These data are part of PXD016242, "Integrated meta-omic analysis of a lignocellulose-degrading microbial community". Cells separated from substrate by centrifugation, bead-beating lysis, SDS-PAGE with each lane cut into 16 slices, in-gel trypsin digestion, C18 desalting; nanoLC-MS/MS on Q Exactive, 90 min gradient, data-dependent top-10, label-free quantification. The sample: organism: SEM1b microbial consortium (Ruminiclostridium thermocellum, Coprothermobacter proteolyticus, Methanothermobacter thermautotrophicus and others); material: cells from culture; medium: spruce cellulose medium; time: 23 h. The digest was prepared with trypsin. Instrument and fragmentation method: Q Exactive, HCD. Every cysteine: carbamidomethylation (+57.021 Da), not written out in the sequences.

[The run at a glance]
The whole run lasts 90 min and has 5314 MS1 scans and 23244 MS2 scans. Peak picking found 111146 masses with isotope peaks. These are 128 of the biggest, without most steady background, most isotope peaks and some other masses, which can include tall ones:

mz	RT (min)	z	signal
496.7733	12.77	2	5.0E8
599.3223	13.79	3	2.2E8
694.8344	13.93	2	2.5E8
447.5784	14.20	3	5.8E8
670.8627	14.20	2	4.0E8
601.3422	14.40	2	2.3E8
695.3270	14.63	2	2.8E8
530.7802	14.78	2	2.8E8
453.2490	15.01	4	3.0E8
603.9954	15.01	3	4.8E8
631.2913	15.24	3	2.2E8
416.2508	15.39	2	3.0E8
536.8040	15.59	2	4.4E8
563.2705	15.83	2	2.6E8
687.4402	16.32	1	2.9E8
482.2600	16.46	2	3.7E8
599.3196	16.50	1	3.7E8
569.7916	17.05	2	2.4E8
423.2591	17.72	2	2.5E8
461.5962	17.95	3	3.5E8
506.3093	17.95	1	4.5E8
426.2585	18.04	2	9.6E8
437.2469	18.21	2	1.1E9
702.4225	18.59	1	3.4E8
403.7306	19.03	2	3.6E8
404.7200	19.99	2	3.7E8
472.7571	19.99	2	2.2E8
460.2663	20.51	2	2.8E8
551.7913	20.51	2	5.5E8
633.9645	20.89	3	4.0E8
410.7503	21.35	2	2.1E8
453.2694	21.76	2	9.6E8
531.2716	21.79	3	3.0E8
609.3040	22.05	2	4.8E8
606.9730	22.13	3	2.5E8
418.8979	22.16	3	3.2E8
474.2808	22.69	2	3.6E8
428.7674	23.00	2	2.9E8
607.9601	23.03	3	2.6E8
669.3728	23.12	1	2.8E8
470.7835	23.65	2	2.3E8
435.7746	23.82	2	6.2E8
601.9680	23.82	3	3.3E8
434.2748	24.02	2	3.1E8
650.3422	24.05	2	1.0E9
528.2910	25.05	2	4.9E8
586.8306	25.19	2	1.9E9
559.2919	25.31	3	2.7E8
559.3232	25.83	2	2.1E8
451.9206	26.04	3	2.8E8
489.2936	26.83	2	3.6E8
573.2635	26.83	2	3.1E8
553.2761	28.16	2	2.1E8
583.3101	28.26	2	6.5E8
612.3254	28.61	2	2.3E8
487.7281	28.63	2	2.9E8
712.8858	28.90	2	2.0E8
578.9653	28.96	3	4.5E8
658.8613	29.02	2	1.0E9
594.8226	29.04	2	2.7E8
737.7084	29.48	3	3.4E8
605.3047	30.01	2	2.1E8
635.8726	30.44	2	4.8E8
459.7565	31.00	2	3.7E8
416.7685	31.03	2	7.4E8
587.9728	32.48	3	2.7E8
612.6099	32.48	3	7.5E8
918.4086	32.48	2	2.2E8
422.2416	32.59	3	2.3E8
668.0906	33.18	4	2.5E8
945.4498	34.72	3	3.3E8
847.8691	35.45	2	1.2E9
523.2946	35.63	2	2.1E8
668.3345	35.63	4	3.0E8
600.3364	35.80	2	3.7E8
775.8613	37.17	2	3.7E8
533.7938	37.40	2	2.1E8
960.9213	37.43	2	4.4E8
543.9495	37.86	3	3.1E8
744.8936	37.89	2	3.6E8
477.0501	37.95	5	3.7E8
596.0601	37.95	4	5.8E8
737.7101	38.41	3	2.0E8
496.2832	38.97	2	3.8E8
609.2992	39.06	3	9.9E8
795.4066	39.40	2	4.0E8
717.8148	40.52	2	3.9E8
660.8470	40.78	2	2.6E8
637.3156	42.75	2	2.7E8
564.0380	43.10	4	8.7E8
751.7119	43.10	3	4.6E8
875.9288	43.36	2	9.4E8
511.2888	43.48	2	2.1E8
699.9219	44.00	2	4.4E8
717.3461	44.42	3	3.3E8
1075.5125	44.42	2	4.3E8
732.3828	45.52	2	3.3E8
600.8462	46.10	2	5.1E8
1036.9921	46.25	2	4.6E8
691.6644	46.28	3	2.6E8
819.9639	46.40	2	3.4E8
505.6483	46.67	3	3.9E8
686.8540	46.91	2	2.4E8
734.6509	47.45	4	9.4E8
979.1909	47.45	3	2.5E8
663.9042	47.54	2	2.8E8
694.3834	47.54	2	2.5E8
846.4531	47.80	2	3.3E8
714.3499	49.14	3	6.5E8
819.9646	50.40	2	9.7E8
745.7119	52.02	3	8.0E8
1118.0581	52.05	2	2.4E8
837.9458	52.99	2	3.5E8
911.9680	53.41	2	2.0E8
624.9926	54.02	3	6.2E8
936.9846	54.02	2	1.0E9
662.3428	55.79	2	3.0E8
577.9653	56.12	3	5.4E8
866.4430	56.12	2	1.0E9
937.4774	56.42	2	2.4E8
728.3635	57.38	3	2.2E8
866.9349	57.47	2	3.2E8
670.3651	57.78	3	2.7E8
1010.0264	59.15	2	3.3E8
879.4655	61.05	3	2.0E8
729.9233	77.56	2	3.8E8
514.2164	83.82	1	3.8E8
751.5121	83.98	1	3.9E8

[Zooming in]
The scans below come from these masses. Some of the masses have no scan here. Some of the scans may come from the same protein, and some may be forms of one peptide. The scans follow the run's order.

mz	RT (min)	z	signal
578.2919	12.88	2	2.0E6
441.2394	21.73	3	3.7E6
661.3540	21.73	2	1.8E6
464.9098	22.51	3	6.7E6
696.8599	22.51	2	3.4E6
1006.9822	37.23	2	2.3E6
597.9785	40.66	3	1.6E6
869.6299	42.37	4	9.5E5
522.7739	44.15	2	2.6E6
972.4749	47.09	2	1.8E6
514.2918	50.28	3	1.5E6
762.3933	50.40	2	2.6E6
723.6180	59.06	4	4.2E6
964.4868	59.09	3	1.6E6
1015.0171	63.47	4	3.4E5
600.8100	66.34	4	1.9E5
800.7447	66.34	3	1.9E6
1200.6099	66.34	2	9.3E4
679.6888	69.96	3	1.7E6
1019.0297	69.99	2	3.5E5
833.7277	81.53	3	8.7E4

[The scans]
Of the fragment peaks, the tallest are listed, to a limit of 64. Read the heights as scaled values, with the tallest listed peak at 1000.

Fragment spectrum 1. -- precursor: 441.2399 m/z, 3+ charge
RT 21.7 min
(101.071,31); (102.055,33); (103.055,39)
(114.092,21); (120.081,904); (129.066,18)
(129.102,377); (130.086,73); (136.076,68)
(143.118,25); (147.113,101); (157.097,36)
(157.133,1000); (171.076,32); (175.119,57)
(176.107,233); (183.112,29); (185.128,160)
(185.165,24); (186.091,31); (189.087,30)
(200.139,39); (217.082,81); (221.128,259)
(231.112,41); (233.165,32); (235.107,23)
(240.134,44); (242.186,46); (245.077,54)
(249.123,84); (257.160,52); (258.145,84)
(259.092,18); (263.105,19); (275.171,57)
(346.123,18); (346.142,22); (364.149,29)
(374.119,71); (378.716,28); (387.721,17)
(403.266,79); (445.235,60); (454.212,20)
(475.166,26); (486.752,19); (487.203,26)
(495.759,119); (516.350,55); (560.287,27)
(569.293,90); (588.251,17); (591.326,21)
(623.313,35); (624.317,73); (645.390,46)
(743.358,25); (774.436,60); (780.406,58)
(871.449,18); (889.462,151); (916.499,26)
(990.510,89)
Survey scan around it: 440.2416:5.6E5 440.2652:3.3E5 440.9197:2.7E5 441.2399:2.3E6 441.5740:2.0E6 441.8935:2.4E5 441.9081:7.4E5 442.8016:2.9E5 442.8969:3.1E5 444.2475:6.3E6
Leading candidate: AIFTDEELKQK, 99%
Peak labels:
mz,ion
101.071,imm(Q)
102.055,imm(E)
120.081,imm(F)
129.102,y1-H2O
130.086,y1-NH3
147.113,y1
157.133,a2
185.128,b2
189.087,internal-TD-CO
217.082,internal-TD
221.128,internal-FT-CO
231.112,internal-FT-H2O
242.186,internal-LK
245.077,internal-DE
249.123,internal-FT
257.160,y2-H2O
258.145,y2-NH3
259.092,internal-EE
275.171,y2
346.123,internal-TDE
346.142,internal-FTD-H2O
364.149,internal-FTD
374.119,internal-DEE
378.716,y6-H2O^2
387.721,y6^2
403.266,y3
445.235,y7^2
475.166,internal-TDEE
486.752,y8-H2O^2
487.203,internal-DEEL
495.759,y8^2
516.350,y4
560.287,y9-H2O^2
569.293,y9^2
645.390,y5
774.436,y6
871.449,y7-H2O
889.462,y7
990.510,y8

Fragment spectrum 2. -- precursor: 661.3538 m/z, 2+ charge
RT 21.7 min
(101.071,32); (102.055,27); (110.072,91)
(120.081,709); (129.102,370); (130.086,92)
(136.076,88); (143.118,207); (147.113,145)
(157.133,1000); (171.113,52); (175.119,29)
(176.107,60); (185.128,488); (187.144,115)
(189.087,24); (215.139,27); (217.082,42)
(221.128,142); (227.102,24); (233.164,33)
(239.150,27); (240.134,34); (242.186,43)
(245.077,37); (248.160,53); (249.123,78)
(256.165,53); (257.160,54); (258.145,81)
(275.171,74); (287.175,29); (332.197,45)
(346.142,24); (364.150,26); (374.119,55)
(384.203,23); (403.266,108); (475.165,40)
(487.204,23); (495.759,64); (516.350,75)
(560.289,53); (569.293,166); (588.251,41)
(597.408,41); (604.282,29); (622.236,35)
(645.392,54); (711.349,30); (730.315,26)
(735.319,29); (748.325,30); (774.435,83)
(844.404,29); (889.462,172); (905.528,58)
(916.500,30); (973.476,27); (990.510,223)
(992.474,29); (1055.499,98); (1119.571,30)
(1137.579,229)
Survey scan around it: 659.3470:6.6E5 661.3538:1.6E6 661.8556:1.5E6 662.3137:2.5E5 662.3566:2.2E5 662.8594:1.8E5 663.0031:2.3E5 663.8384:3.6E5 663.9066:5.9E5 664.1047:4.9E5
Same neutral mass as scan 1, in a different charge state and at about the same time. The peaks in common include scan 1's y3, y4, y5, y6, y7, y8, y8^2 and y9^2.
Leading candidate: AIFTDEELKQK, 99%
Peak labels:
mz,ion
101.071,imm(Q)
102.055,imm(E)
120.081,imm(F)
129.102,y1-H2O
130.086,y1-NH3
147.113,y1
157.133,a2
185.128,b2
189.087,internal-TD-CO
217.082,internal-TD
221.128,internal-FT-CO
242.186,internal-LK
245.077,internal-DE
249.123,internal-FT
257.160,y2-H2O
258.145,y2-NH3
275.171,y2
332.197,b3
346.142,internal-FTD-H2O
364.150,internal-FTD
374.119,internal-DEE
403.266,y3
475.165,internal-TDEE
487.204,internal-DEEL
495.759,y8^2
516.350,y4
560.289,y9-H2O^2
569.293,y9^2
645.392,y5
774.435,y6
889.462,y7
973.476,y8-NH3
990.510,y8
1119.571,y9-H2O
1137.579,y9

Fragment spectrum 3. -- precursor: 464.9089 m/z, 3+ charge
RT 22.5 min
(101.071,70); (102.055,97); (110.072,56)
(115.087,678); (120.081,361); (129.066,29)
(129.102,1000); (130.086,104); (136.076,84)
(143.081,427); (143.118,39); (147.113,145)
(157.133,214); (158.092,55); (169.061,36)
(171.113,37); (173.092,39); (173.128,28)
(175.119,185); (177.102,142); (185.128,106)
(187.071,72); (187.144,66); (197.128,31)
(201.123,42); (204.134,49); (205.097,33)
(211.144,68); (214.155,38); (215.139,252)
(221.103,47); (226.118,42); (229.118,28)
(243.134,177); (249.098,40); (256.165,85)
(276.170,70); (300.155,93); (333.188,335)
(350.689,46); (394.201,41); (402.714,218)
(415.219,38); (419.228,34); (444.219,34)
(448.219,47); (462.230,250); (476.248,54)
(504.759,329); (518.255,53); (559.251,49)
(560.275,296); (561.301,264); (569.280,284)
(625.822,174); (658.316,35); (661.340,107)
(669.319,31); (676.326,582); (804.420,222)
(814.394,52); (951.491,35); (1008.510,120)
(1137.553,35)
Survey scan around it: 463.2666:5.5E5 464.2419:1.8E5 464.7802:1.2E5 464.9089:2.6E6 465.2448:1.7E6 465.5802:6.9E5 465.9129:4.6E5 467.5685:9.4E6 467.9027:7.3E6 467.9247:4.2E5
Leading candidate: AALEGFKDVEGTR, 99%
Peak labels:
mz,ion
102.055,imm(E)
115.087,a2
120.081,imm(F)
143.081,b2
157.133,internal-AL-CO
158.092,y1-NH3
169.061,internal-EG-H2O
175.119,y1
177.102,internal-GF-CO
185.128,internal-AL
187.071,internal-EG
201.123,internal-VE-CO
205.097,internal-GF
215.139,internal-LE-CO
229.118,internal-VE
243.134,internal-LE
256.165,b3
276.170,y2
300.155,internal-LEG
333.188,y3
350.689,b7-NH3^2
394.201,y7-NH3^2
402.714,y7^2
444.219,y4-H2O
448.219,internal-GFKD
462.230,y4
476.248,y8^2
504.759,y9^2
560.275,y10-H2O^2
561.301,y5
569.280,y10^2
625.822,y11^2
658.316,y6-H2O
661.340,y12^2
676.326,y6
804.420,y7
951.491,y8
1008.510,y9
1137.553,y10

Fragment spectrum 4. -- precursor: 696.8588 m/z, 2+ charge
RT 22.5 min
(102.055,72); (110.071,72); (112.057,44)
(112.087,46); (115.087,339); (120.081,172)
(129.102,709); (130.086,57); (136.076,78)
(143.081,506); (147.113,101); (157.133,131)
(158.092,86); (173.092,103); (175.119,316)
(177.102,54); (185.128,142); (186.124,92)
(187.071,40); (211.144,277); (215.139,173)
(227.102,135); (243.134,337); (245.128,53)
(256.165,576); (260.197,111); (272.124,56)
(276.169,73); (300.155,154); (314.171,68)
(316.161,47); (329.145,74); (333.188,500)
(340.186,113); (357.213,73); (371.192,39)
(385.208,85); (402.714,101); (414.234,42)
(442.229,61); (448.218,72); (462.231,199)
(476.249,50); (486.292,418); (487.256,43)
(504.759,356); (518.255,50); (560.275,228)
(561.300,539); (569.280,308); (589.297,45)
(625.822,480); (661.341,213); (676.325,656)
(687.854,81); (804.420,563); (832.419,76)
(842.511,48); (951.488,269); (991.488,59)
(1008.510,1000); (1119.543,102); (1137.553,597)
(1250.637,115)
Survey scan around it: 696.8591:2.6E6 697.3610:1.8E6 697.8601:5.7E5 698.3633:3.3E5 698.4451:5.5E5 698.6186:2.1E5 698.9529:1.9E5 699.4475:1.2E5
The same neutral mass as scan 3, in a different charge state and at about the same time. Recurring here: that scan's y8, y8^2, y9, y9^2, y10, y10^2, y11^2 and y12^2.
Leading candidate: AALEGFKDVEGTR, 99%
Peak labels:
mz,ion
102.055,imm(E)
112.087,imm(R-NH3)
115.087,a2
120.081,imm(F)
143.081,b2
157.133,internal-AL-CO
158.092,y1-NH3
175.119,y1
185.128,internal-AL
187.071,internal-EG
215.139,internal-LE-CO
243.134,internal-LE
256.165,b3
276.169,y2
300.155,internal-LEG
314.171,internal-ALE
316.161,y3-NH3
333.188,y3
357.213,a4
371.192,internal-ALEG
385.208,b4
402.714,y7^2
414.234,a5
442.229,b5
448.218,internal-GFKD
462.231,y4
476.249,y8^2
504.759,y9^2
560.275,y10-H2O^2
561.300,y5
569.280,y10^2
589.297,b6
625.822,y11^2
661.341,y12^2
676.325,y6
687.854,precursor-H2O^2
804.420,y7
832.419,b8
951.488,y8
991.488,y9-NH3
1008.510,y9
1119.543,y10-H2O
1137.553,y10
1250.637,y11

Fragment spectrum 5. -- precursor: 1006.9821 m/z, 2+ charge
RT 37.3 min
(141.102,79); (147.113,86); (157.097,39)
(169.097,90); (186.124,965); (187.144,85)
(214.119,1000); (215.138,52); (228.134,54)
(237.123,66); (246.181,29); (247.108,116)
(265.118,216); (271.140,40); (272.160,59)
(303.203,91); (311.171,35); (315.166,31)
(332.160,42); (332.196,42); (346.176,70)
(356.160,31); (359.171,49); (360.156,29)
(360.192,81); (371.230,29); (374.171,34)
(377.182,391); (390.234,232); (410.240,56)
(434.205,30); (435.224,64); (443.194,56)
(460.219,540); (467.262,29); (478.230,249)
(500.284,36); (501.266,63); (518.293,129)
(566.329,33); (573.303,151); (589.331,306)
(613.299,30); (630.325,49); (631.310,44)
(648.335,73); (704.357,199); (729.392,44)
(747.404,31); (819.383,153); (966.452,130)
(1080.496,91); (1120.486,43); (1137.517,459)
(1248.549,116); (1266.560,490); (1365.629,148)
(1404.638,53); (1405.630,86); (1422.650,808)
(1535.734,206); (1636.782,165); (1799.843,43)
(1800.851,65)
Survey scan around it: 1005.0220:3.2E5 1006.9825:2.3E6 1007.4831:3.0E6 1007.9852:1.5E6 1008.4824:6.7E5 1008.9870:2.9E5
Leading candidate: NVYTIGVEGNFDDAQSGVK, 99%
Peak labels:
mz,ion
147.113,y1
157.097,internal-GV
186.124,a2
187.144,internal-TI-CO
214.119,b2
215.138,internal-TI
237.123,internal-YT-CO
246.181,y2
247.108,internal-YT-H2O
265.118,internal-YT
272.160,internal-TIG
303.203,y3
359.171,b3-H2O
360.156,b3-NH3
371.230,internal-TIGV
377.182,b3
390.234,y4
435.224,internal-YTIG
460.219,b4-H2O
478.230,b4
500.284,y5-H2O
501.266,y5-NH3
518.293,y5
573.303,b5-H2O
589.331,y6
630.325,b6-H2O
631.310,b6-NH3
648.335,b6
704.357,y7
729.392,b7-H2O
747.404,b7
819.383,y8
966.452,y9
1080.496,y10
1120.486,y11-NH3
1137.517,y11
1248.549,y12-H2O
1266.560,y12
1365.629,y13
1404.638,y14-H2O
1405.630,y14-NH3
1422.650,y14
1535.734,y15
1636.782,y16
1799.843,y17
1800.851,y17+i

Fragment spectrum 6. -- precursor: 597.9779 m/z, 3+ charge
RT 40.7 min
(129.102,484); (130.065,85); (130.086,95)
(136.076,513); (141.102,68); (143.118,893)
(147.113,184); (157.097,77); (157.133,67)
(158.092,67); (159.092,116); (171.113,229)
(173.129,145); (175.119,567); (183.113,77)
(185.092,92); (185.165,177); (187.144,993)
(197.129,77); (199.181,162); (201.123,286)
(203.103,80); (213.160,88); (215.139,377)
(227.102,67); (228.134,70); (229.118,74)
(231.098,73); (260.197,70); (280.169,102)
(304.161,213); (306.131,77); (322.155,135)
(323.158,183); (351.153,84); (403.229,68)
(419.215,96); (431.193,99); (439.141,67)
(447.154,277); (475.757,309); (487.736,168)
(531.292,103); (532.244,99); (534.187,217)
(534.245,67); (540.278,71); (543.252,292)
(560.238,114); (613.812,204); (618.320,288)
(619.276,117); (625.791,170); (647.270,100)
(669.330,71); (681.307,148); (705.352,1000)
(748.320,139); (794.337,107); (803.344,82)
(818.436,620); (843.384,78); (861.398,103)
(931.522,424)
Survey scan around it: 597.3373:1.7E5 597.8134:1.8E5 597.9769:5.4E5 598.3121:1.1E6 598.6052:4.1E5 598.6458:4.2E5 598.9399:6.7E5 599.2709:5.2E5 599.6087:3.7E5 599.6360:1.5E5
Leading candidate: TISPSM[Oxidation]DILISSNLER, 90% / TLSPSM[Oxidation]DILISSNLER, 10%
Peak labels for the first candidate:
mz,ion
158.092,y1-NH3
175.119,y1
187.144,a2
197.129,b2-H2O
215.139,b2
304.161,y2
447.154,internal-PSM[Oxidation]D
531.292,y4
560.238,internal-PSM[Oxidation]DI
618.320,y5
705.352,y6
748.320,b7
818.436,y7
843.384,b8-H2O
861.398,b8
931.522,y8

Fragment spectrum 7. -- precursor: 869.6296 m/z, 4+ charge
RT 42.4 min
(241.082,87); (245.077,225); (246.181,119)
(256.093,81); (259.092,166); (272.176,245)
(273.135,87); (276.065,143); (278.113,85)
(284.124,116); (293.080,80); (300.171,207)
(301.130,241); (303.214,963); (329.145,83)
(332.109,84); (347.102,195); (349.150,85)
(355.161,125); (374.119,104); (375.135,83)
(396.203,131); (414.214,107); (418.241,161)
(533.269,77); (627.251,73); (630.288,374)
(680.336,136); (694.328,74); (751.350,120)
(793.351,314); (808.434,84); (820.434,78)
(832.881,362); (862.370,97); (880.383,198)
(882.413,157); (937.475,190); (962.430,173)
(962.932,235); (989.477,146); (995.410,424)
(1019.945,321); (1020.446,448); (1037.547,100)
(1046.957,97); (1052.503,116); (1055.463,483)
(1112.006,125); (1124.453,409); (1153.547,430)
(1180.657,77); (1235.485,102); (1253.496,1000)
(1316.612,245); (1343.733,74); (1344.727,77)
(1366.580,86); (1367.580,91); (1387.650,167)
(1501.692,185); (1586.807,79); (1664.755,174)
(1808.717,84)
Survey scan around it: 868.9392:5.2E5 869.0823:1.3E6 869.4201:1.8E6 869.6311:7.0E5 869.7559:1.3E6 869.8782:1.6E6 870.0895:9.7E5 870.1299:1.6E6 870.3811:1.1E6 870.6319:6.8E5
Leading candidate: HYLTDYSDEEIADCVYNAYTDEKFDDKR, 99%
Peak labels:
mz,ion
241.082,internal-EE-H2O
245.077,internal-DE
259.092,internal-EE
273.135,a2
276.065,internal-DC
278.113,internal-YN
301.130,b2
303.214,y2
332.109,internal-SDE
347.102,internal-ADC
349.150,internal-YNA
374.119,internal-DEE
375.135,internal-DCV
396.203,b3-H2O
414.214,b3
418.241,y3
533.269,y4
627.251,b10^2
630.288,b5
680.336,y5
694.328,y11^2
751.350,y12^2
793.351,b6
808.434,y6
832.881,y13^2
862.370,b7-H2O
880.383,b7
882.413,y14^2
937.475,y7
962.430,y15^2
962.932,y15^2+i
995.410,b8
1019.945,y16^2
1020.446,y16^2+i
1046.957,y17-NH3^2
1052.503,y8
1055.463,y17^2
1112.006,y18^2
1124.453,b9
1153.547,y9
1235.485,b10-H2O
1253.496,b10
1316.612,y10
1366.580,b11
1367.580,b11+i
1387.650,y11
1501.692,y12
1664.755,y13

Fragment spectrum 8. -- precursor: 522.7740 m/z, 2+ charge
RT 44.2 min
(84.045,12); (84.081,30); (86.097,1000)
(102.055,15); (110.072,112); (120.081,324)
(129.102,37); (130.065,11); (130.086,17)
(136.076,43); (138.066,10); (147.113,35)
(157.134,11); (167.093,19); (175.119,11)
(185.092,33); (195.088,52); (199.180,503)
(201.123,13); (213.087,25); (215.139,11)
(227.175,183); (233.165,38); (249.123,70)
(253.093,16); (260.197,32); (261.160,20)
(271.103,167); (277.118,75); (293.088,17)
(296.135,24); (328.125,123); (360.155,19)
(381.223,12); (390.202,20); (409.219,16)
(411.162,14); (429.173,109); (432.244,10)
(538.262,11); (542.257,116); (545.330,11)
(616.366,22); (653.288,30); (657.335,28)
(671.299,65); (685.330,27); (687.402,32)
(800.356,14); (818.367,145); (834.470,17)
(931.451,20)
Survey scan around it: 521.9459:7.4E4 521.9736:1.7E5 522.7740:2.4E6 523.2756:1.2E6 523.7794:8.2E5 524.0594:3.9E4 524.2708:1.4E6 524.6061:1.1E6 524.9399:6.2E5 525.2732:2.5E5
Leading candidate: LLFELTGHD, 99%
Peak labels:
mz,ion
84.045,imm(E-H2O)
86.097,imm(L/I)
102.055,imm(E)
110.072,imm(H)
120.081,imm(F)
167.093,internal-GH-CO
195.088,internal-GH
199.180,a2
215.139,internal-LT
227.175,b2
233.165,internal-LF-CO
249.123,internal-FE-CO
253.093,y2-H2O
261.160,internal-LF
271.103,y2
277.118,internal-FE
296.135,internal-TGH
328.125,y3
390.202,internal-LFE
409.219,internal-LTGH
411.162,y4-H2O
429.173,y4
542.257,y5
616.366,b5
653.288,y6-H2O
671.299,y6
800.356,y7-H2O
818.367,y7
931.451,y8

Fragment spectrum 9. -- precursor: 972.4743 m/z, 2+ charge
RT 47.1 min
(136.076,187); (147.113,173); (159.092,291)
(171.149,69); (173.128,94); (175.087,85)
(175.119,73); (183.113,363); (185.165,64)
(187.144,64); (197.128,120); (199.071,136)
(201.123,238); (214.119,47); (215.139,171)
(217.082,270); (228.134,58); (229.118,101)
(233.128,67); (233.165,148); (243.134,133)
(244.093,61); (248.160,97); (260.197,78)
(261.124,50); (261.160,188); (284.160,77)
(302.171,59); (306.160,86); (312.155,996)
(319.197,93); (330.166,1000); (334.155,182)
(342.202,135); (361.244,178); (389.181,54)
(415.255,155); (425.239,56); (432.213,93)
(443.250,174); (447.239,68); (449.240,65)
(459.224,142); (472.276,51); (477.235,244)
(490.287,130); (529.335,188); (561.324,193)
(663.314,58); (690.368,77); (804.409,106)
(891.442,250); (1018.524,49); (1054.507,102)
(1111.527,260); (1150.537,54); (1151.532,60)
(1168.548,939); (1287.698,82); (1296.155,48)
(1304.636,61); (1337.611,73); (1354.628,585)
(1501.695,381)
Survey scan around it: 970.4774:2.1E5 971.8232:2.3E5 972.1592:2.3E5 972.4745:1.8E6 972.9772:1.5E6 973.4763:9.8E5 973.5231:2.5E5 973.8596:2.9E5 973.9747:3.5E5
Leading candidate: ISEIFWGGYSNEAETLK, 99%
Peak labels:
mz,ion
136.076,imm(Y)
147.113,y1
159.092,imm(W)
173.128,a2
183.113,b2-H2O
187.144,internal-TL-CO
197.128,internal-TL-H2O
199.071,internal-SE-H2O
201.123,b2
215.139,internal-TL
217.082,internal-SE
233.165,internal-IF-CO
243.134,internal-EI
244.093,internal-NE
260.197,y2
261.160,internal-IF
302.171,a3
306.160,internal-FW-CO
312.155,b3-H2O
330.166,b3
334.155,internal-FW
361.244,y3
415.255,a4
425.239,b4-H2O
443.250,b4
447.239,internal-IFW
472.276,y4-H2O
477.235,internal-SEIF
490.287,y4
561.324,y5
690.368,y6
804.409,y7
891.442,y8
1054.507,y9
1111.527,y10
1150.537,y11-H2O
1151.532,y11-NH3
1168.548,y11
1337.611,y12-NH3
1354.628,y12
1501.695,y13

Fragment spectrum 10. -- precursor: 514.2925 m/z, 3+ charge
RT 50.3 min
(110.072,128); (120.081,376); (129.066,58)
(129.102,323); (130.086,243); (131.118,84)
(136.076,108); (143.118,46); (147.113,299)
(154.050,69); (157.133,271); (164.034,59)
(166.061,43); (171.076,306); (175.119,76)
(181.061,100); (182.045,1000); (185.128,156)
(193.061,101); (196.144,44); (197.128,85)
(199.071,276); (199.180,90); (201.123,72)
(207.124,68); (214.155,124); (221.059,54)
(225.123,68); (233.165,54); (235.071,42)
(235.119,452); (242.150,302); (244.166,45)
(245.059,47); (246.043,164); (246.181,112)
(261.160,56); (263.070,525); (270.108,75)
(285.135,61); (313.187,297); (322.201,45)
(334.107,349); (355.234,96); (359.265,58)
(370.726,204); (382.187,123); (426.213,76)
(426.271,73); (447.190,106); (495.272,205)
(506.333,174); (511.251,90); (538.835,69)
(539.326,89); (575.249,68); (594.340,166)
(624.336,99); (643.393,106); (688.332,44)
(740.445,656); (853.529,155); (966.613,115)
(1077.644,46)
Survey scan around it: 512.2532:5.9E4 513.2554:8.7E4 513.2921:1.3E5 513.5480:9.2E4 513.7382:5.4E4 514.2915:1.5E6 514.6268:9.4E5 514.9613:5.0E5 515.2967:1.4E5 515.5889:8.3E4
Leading candidate: DM[Oxidation]ALQILPHFLVK, 99%
Peak labels:
mz,ion
110.072,imm(H)
120.081,imm(F)
129.102,y1-H2O
130.086,y1-NH3
147.113,y1
199.071,b2-CH4SO
235.071,a2
245.059,b2-H2O
246.181,y2
263.070,b2
270.108,b3-CH4SO
313.187,internal-ALQ
322.201,y5^2
334.107,b3
355.234,internal-LQI
359.265,y3
370.726,y6^2
382.187,internal-PHF
426.271,internal-ALQI
447.190,b4
495.272,internal-LPHF
506.333,y4
511.251,b5-CH4SO
539.326,y9-NH3^2
575.249,b5
594.340,internal-PHFLV
624.336,b6-CH4SO
643.393,y5
688.332,b6
740.445,y6
853.529,y7
966.613,y8
1077.644,y9-NH3

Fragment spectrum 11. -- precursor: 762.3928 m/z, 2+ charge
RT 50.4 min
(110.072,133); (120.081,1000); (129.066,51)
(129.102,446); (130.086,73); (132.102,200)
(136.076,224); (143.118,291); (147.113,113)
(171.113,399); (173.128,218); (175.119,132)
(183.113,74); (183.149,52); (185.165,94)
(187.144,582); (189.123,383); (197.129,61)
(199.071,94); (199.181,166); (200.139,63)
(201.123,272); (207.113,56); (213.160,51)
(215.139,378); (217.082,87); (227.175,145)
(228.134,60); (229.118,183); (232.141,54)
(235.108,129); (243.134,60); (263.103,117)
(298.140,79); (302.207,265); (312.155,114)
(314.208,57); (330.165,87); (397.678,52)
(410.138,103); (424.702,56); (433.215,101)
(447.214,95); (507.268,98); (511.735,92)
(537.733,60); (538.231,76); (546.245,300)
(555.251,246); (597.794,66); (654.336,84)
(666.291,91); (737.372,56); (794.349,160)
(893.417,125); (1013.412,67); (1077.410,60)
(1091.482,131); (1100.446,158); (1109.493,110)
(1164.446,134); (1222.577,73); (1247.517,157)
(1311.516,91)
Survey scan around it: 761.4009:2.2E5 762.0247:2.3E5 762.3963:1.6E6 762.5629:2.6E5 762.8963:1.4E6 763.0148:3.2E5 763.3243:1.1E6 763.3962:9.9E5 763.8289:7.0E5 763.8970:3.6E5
Leading candidate: FDM[Oxidation]KQQVESILGL, 99%
Peak labels:
mz,ion
120.081,imm(F)
132.102,y1
171.113,y2-H2O
189.123,y2
235.108,a2
263.103,b2
302.207,y3
312.155,internal-ESI-H2O
314.208,internal-SIL
330.165,internal-ESI
397.678,b6^2
410.138,b3
447.214,b7^2
511.735,b8^2
538.231,b4
546.245,b9-H2O^2
555.251,b9^2
666.291,b5
794.349,b6
893.417,b7
1091.482,b9-H2O
1109.493,b9
1222.577,b10

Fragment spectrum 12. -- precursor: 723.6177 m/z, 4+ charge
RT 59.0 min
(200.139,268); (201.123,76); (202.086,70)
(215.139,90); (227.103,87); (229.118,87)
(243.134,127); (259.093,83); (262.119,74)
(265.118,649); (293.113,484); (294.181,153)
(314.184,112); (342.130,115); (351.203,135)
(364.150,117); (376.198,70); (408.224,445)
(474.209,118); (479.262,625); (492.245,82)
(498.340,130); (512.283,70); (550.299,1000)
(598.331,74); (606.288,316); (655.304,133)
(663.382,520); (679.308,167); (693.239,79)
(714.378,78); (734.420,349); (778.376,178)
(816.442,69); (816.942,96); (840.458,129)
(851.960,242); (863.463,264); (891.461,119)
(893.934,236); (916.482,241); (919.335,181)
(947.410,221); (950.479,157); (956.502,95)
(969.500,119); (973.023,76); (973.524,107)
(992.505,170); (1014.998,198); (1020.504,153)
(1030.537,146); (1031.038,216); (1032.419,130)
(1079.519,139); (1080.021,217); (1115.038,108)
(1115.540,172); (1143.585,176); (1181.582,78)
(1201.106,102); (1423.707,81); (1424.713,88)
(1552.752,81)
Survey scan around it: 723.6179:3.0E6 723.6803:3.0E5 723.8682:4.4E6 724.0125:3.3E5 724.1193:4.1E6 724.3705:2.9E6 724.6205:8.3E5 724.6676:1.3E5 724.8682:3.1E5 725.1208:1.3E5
Leading candidate: YEAKNPEDLEAIRQELEEALAAGGFK, 99%
Peak labels:
mz,ion
200.139,internal-AK
201.123,internal-DL-CO
215.139,internal-LE-CO
227.103,internal-PE
229.118,internal-DL
243.134,internal-LE
259.093,internal-EE
262.119,internal-GGF
265.118,a2
293.113,b2
294.181,y2
314.184,internal-AKN
342.130,internal-PED
351.203,y3
364.150,b3
408.224,y4
474.209,b8^2
479.262,y5
492.245,b4
550.299,y6
606.288,b5
663.382,y7
734.420,y8
816.442,y15^2
816.942,y15^2+i
851.960,y16^2
863.463,y9
893.934,b15^2
916.482,y17^2
947.410,b8
950.479,b16^2
973.023,y18^2
973.524,y18^2+i
992.505,y10
1014.998,b17^2
1030.537,y19^2
1031.038,y19^2+i
1079.519,b18^2
1080.021,b18^2+i
1115.038,b19^2
1115.540,b19^2+i
1143.585,y21^2

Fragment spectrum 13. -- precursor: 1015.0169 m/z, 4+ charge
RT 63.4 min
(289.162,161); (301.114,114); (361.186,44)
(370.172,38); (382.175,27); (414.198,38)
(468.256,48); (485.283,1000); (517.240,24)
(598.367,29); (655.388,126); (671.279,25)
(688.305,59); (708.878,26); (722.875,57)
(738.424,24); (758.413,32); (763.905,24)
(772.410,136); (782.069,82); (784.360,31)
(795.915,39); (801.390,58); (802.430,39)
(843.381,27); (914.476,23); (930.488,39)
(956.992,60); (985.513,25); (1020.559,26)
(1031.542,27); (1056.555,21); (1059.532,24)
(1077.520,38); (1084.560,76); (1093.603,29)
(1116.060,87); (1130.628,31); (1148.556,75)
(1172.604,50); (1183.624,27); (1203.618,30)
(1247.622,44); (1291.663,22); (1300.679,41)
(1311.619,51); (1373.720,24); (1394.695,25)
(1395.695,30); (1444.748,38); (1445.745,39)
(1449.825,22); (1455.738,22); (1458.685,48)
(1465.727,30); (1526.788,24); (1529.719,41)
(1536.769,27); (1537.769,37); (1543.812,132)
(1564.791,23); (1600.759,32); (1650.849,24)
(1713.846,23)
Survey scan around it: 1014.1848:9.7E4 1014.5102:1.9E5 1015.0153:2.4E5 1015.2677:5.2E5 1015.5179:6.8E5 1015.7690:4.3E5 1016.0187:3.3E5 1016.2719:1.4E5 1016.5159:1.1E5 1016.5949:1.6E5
Leading candidate: NGEIKEGDKINFVVPTGNFGNILAAFYAM[Oxidation]QM[Oxidation]GLPVNR, 99%
Peak labels:
mz,ion
289.162,y2
301.114,b3
361.186,internal-NFV
370.172,internal-PTGN
382.175,internal-AFY
414.198,b4
468.256,y4-NH3
485.283,y4
517.240,internal-PTGNF
598.367,y5
655.388,y6
722.875,b13^2
738.424,y7-CH4SO
772.410,b14^2
782.069,b22^3
802.430,y7
843.381,b8
930.488,y8
956.992,b18^2
1077.520,y9
1084.560,b10
1116.060,b21^2
1148.556,y10
1172.604,b22^2
1247.622,y11-CH4SO
1291.663,b25-NH3^2
1311.619,y11
1373.720,b26^2
1394.695,y12-CH4SO
1395.695,y12-CH4SO+i
1444.748,b13
1445.745,b13+i
1458.685,y12
1465.727,y13-CH4SO
1526.788,b14-NH3
1529.719,y13
1536.769,y14-CH4SO
1537.769,y14-CH4SO+i
1543.812,b14
1600.759,y14
1713.846,y15

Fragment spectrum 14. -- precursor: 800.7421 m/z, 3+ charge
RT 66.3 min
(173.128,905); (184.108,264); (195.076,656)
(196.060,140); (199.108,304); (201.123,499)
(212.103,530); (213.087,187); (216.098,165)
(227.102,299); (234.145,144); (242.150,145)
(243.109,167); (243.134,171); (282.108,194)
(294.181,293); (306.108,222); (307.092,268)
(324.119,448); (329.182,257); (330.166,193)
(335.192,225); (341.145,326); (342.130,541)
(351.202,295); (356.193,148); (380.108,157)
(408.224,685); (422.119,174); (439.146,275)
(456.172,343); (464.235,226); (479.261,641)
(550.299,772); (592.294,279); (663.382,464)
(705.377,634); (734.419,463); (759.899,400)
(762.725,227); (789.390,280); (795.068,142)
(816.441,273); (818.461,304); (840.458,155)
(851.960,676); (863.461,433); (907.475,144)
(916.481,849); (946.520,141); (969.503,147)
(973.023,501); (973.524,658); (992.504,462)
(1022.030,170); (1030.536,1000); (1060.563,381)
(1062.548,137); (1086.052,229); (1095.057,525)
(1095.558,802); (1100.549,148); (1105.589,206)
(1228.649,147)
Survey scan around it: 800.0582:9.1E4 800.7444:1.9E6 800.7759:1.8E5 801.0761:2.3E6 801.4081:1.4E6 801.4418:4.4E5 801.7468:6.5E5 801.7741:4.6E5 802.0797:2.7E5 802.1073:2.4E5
Compared with scan 12, the neutral mass is about 491.24 Da lighter. Recurring here: that scan's y8, y9, y10, y15^2, y16^2, y17^2, y18^2 and y19^2. Moved by the same mass: scan 12's b8 to 456.172 (b4 here).
Leading candidate: NPEDLEAIRQELEEALAAGGFK, 99%
Peak labels:
mz,ion
184.108,a2
195.076,b2-NH3
199.108,internal-PE-CO
212.103,b2
227.102,internal-PE
243.134,internal-LE
294.181,y2
324.119,b3-NH3
341.145,b3
342.130,internal-PED
351.202,y3
408.224,y4
439.146,b4-NH3
456.172,b4
479.261,y5
550.299,y6
663.382,y7
734.419,y8
759.899,y14^2
762.725,y21^3
795.068,precursor-NH3^3
816.441,y15^2
851.960,y16^2
863.461,y9
907.475,y17-H2O^2
916.481,y17^2
973.023,y18^2
973.524,y18^2+i
992.504,y10
1022.030,y19-NH3^2
1030.536,y19^2
1086.052,y20-H2O^2
1095.057,y20^2
1095.558,y20^2+i
1105.589,y11

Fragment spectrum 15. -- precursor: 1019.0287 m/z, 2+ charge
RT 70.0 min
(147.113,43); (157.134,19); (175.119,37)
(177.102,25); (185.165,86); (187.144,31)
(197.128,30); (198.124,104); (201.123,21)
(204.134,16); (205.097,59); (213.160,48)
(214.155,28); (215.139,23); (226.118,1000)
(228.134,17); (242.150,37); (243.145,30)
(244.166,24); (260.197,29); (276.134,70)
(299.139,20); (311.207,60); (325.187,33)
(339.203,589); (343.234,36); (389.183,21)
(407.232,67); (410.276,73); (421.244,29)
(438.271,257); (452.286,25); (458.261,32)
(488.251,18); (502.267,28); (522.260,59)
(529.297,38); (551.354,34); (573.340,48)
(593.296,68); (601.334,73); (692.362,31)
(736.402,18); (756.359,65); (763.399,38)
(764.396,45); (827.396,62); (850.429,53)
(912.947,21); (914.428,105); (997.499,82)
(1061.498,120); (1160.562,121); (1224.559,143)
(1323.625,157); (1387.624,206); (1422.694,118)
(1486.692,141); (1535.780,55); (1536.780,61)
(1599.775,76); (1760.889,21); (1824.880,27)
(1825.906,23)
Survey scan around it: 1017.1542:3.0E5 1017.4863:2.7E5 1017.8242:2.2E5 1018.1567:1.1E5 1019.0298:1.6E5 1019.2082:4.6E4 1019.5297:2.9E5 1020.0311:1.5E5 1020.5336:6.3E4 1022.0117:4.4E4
Leading candidate: LVPQIVYYFSAYADM[Oxidation]LK, 99%
Peak labels:
mz,ion
147.113,y1
185.165,a2
213.160,b2
260.197,y2
325.187,internal-VPQ
339.203,internal-PQI
343.234,y3-CH4SO
407.232,y3
410.276,a4
421.244,b4-NH3
438.271,b4
458.261,y4-CH4SO
522.260,y4
529.297,y5-CH4SO
551.354,b5
593.296,y5
601.334,internal-PQIVY
692.362,y6-CH4SO
756.359,y6
763.399,y7-CH4SO
764.396,internal-PQIVYY
827.396,y7
850.429,y8-CH4SO
912.947,y15^2
914.428,y8
997.499,y9-CH4SO
1061.498,y9
1160.562,y10-CH4SO
1224.559,y10
1323.625,y11-CH4SO
1387.624,y11
1422.694,y12-CH4SO
1486.692,y12
1535.780,y13-CH4SO
1536.780,y13-CH4SO+i
1599.775,y13
1760.889,y15-CH4SO
1824.880,y15

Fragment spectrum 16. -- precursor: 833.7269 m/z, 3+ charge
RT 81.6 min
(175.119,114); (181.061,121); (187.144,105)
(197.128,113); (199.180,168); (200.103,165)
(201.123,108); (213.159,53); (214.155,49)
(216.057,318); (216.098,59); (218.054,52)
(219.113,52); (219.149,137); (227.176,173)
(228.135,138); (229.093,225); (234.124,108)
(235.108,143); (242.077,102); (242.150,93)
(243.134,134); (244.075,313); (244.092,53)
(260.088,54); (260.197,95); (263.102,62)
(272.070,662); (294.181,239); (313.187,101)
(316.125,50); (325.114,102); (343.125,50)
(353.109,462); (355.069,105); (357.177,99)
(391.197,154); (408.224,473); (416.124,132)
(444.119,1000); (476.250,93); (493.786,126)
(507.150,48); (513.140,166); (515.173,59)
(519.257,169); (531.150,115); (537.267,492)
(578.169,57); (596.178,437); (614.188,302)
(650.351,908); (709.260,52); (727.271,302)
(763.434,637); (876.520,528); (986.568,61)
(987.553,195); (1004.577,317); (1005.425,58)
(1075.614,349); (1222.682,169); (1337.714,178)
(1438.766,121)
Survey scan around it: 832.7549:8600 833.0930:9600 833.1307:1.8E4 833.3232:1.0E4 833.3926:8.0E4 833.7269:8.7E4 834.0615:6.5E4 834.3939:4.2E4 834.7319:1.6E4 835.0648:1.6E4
Leading candidate: not identified

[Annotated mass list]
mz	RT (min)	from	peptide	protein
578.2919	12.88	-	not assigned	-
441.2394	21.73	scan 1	AIFTDEELKQK	Threonine synthase (A3DF84)
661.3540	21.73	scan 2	AIFTDEELKQK	Threonine synthase (A3DF84)
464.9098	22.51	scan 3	AALEGFKDVEGTR	Threonine synthase (A3DF84)
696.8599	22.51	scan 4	AALEGFKDVEGTR	Threonine synthase (A3DF84)
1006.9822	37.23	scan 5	NVYTIGVEGNFDDAQSGVK	Threonine synthase (A3DF84)
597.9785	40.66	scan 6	TISPSM[Oxidation]DILISSNLER	Threonine synthase (A3DF84)
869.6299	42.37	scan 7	HYLTDYSDEEIADCVYNAYTDEKFDDKR	Threonine synthase (A3DF84)
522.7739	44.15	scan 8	LLFELTGHD	Threonine synthase (A3DF84)
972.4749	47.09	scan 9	ISEIFWGGYSNEAETLK	Threonine synthase (A3DF84)
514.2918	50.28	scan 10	DM[Oxidation]ALQILPHFLVK	Threonine synthase (A3DF84)
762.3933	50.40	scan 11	FDM[Oxidation]KQQVESILGL	Threonine synthase (A3DF84)
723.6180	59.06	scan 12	YEAKNPEDLEAIRQELEEALAAGGFK	Phosphomannomutase/phosphoglucomutase (PMM /PGM) (B5Y6Y9)
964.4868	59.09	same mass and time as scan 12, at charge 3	YEAKNPEDLEAIRQELEEALAAGGFK	Phosphomannomutase/phosphoglucomutase (PMM /PGM) (B5Y6Y9)
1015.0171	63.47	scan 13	NGEIKEGDKINFVVPTGNFGNILAAFYAM[Oxidation]QM[Oxidation]GLPVNR	Threonine synthase (A3DF84)
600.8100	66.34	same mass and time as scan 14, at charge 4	NPEDLEAIRQELEEALAAGGFK	Phosphomannomutase/phosphoglucomutase (PMM /PGM) (B5Y6Y9)
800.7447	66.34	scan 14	NPEDLEAIRQELEEALAAGGFK	Phosphomannomutase/phosphoglucomutase (PMM /PGM) (B5Y6Y9)
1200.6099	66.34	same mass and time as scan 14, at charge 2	NPEDLEAIRQELEEALAAGGFK	Phosphomannomutase/phosphoglucomutase (PMM /PGM) (B5Y6Y9)
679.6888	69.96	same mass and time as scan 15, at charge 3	LVPQIVYYFSAYADM[Oxidation]LK	Threonine synthase (A3DF84)
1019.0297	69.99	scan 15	LVPQIVYYFSAYADM[Oxidation]LK	Threonine synthase (A3DF84)
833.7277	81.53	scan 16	not assigned	-

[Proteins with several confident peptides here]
- Scans 1, 2, 3, 4, 5, 6, 7, 8, 9, 10, 11, 13 and 15: 11 peptides of Threonine synthase (Cthe_1381, A3DF84, Acetivibrio thermocellus). These scans cover residues 61-88, 114-126, 150-162, 187-216, 235-288, 317-341, 368-384 and 487-499 of its 499 residues.
- Scans 12 and 14: 2 peptides of Phosphomannomutase/phosphoglucomutase (PMM /PGM) (COPRO5265_0166, B5Y6Y9, Coprothermobacter proteolyticus). These scans cover residues 429-454 of its 458 residues.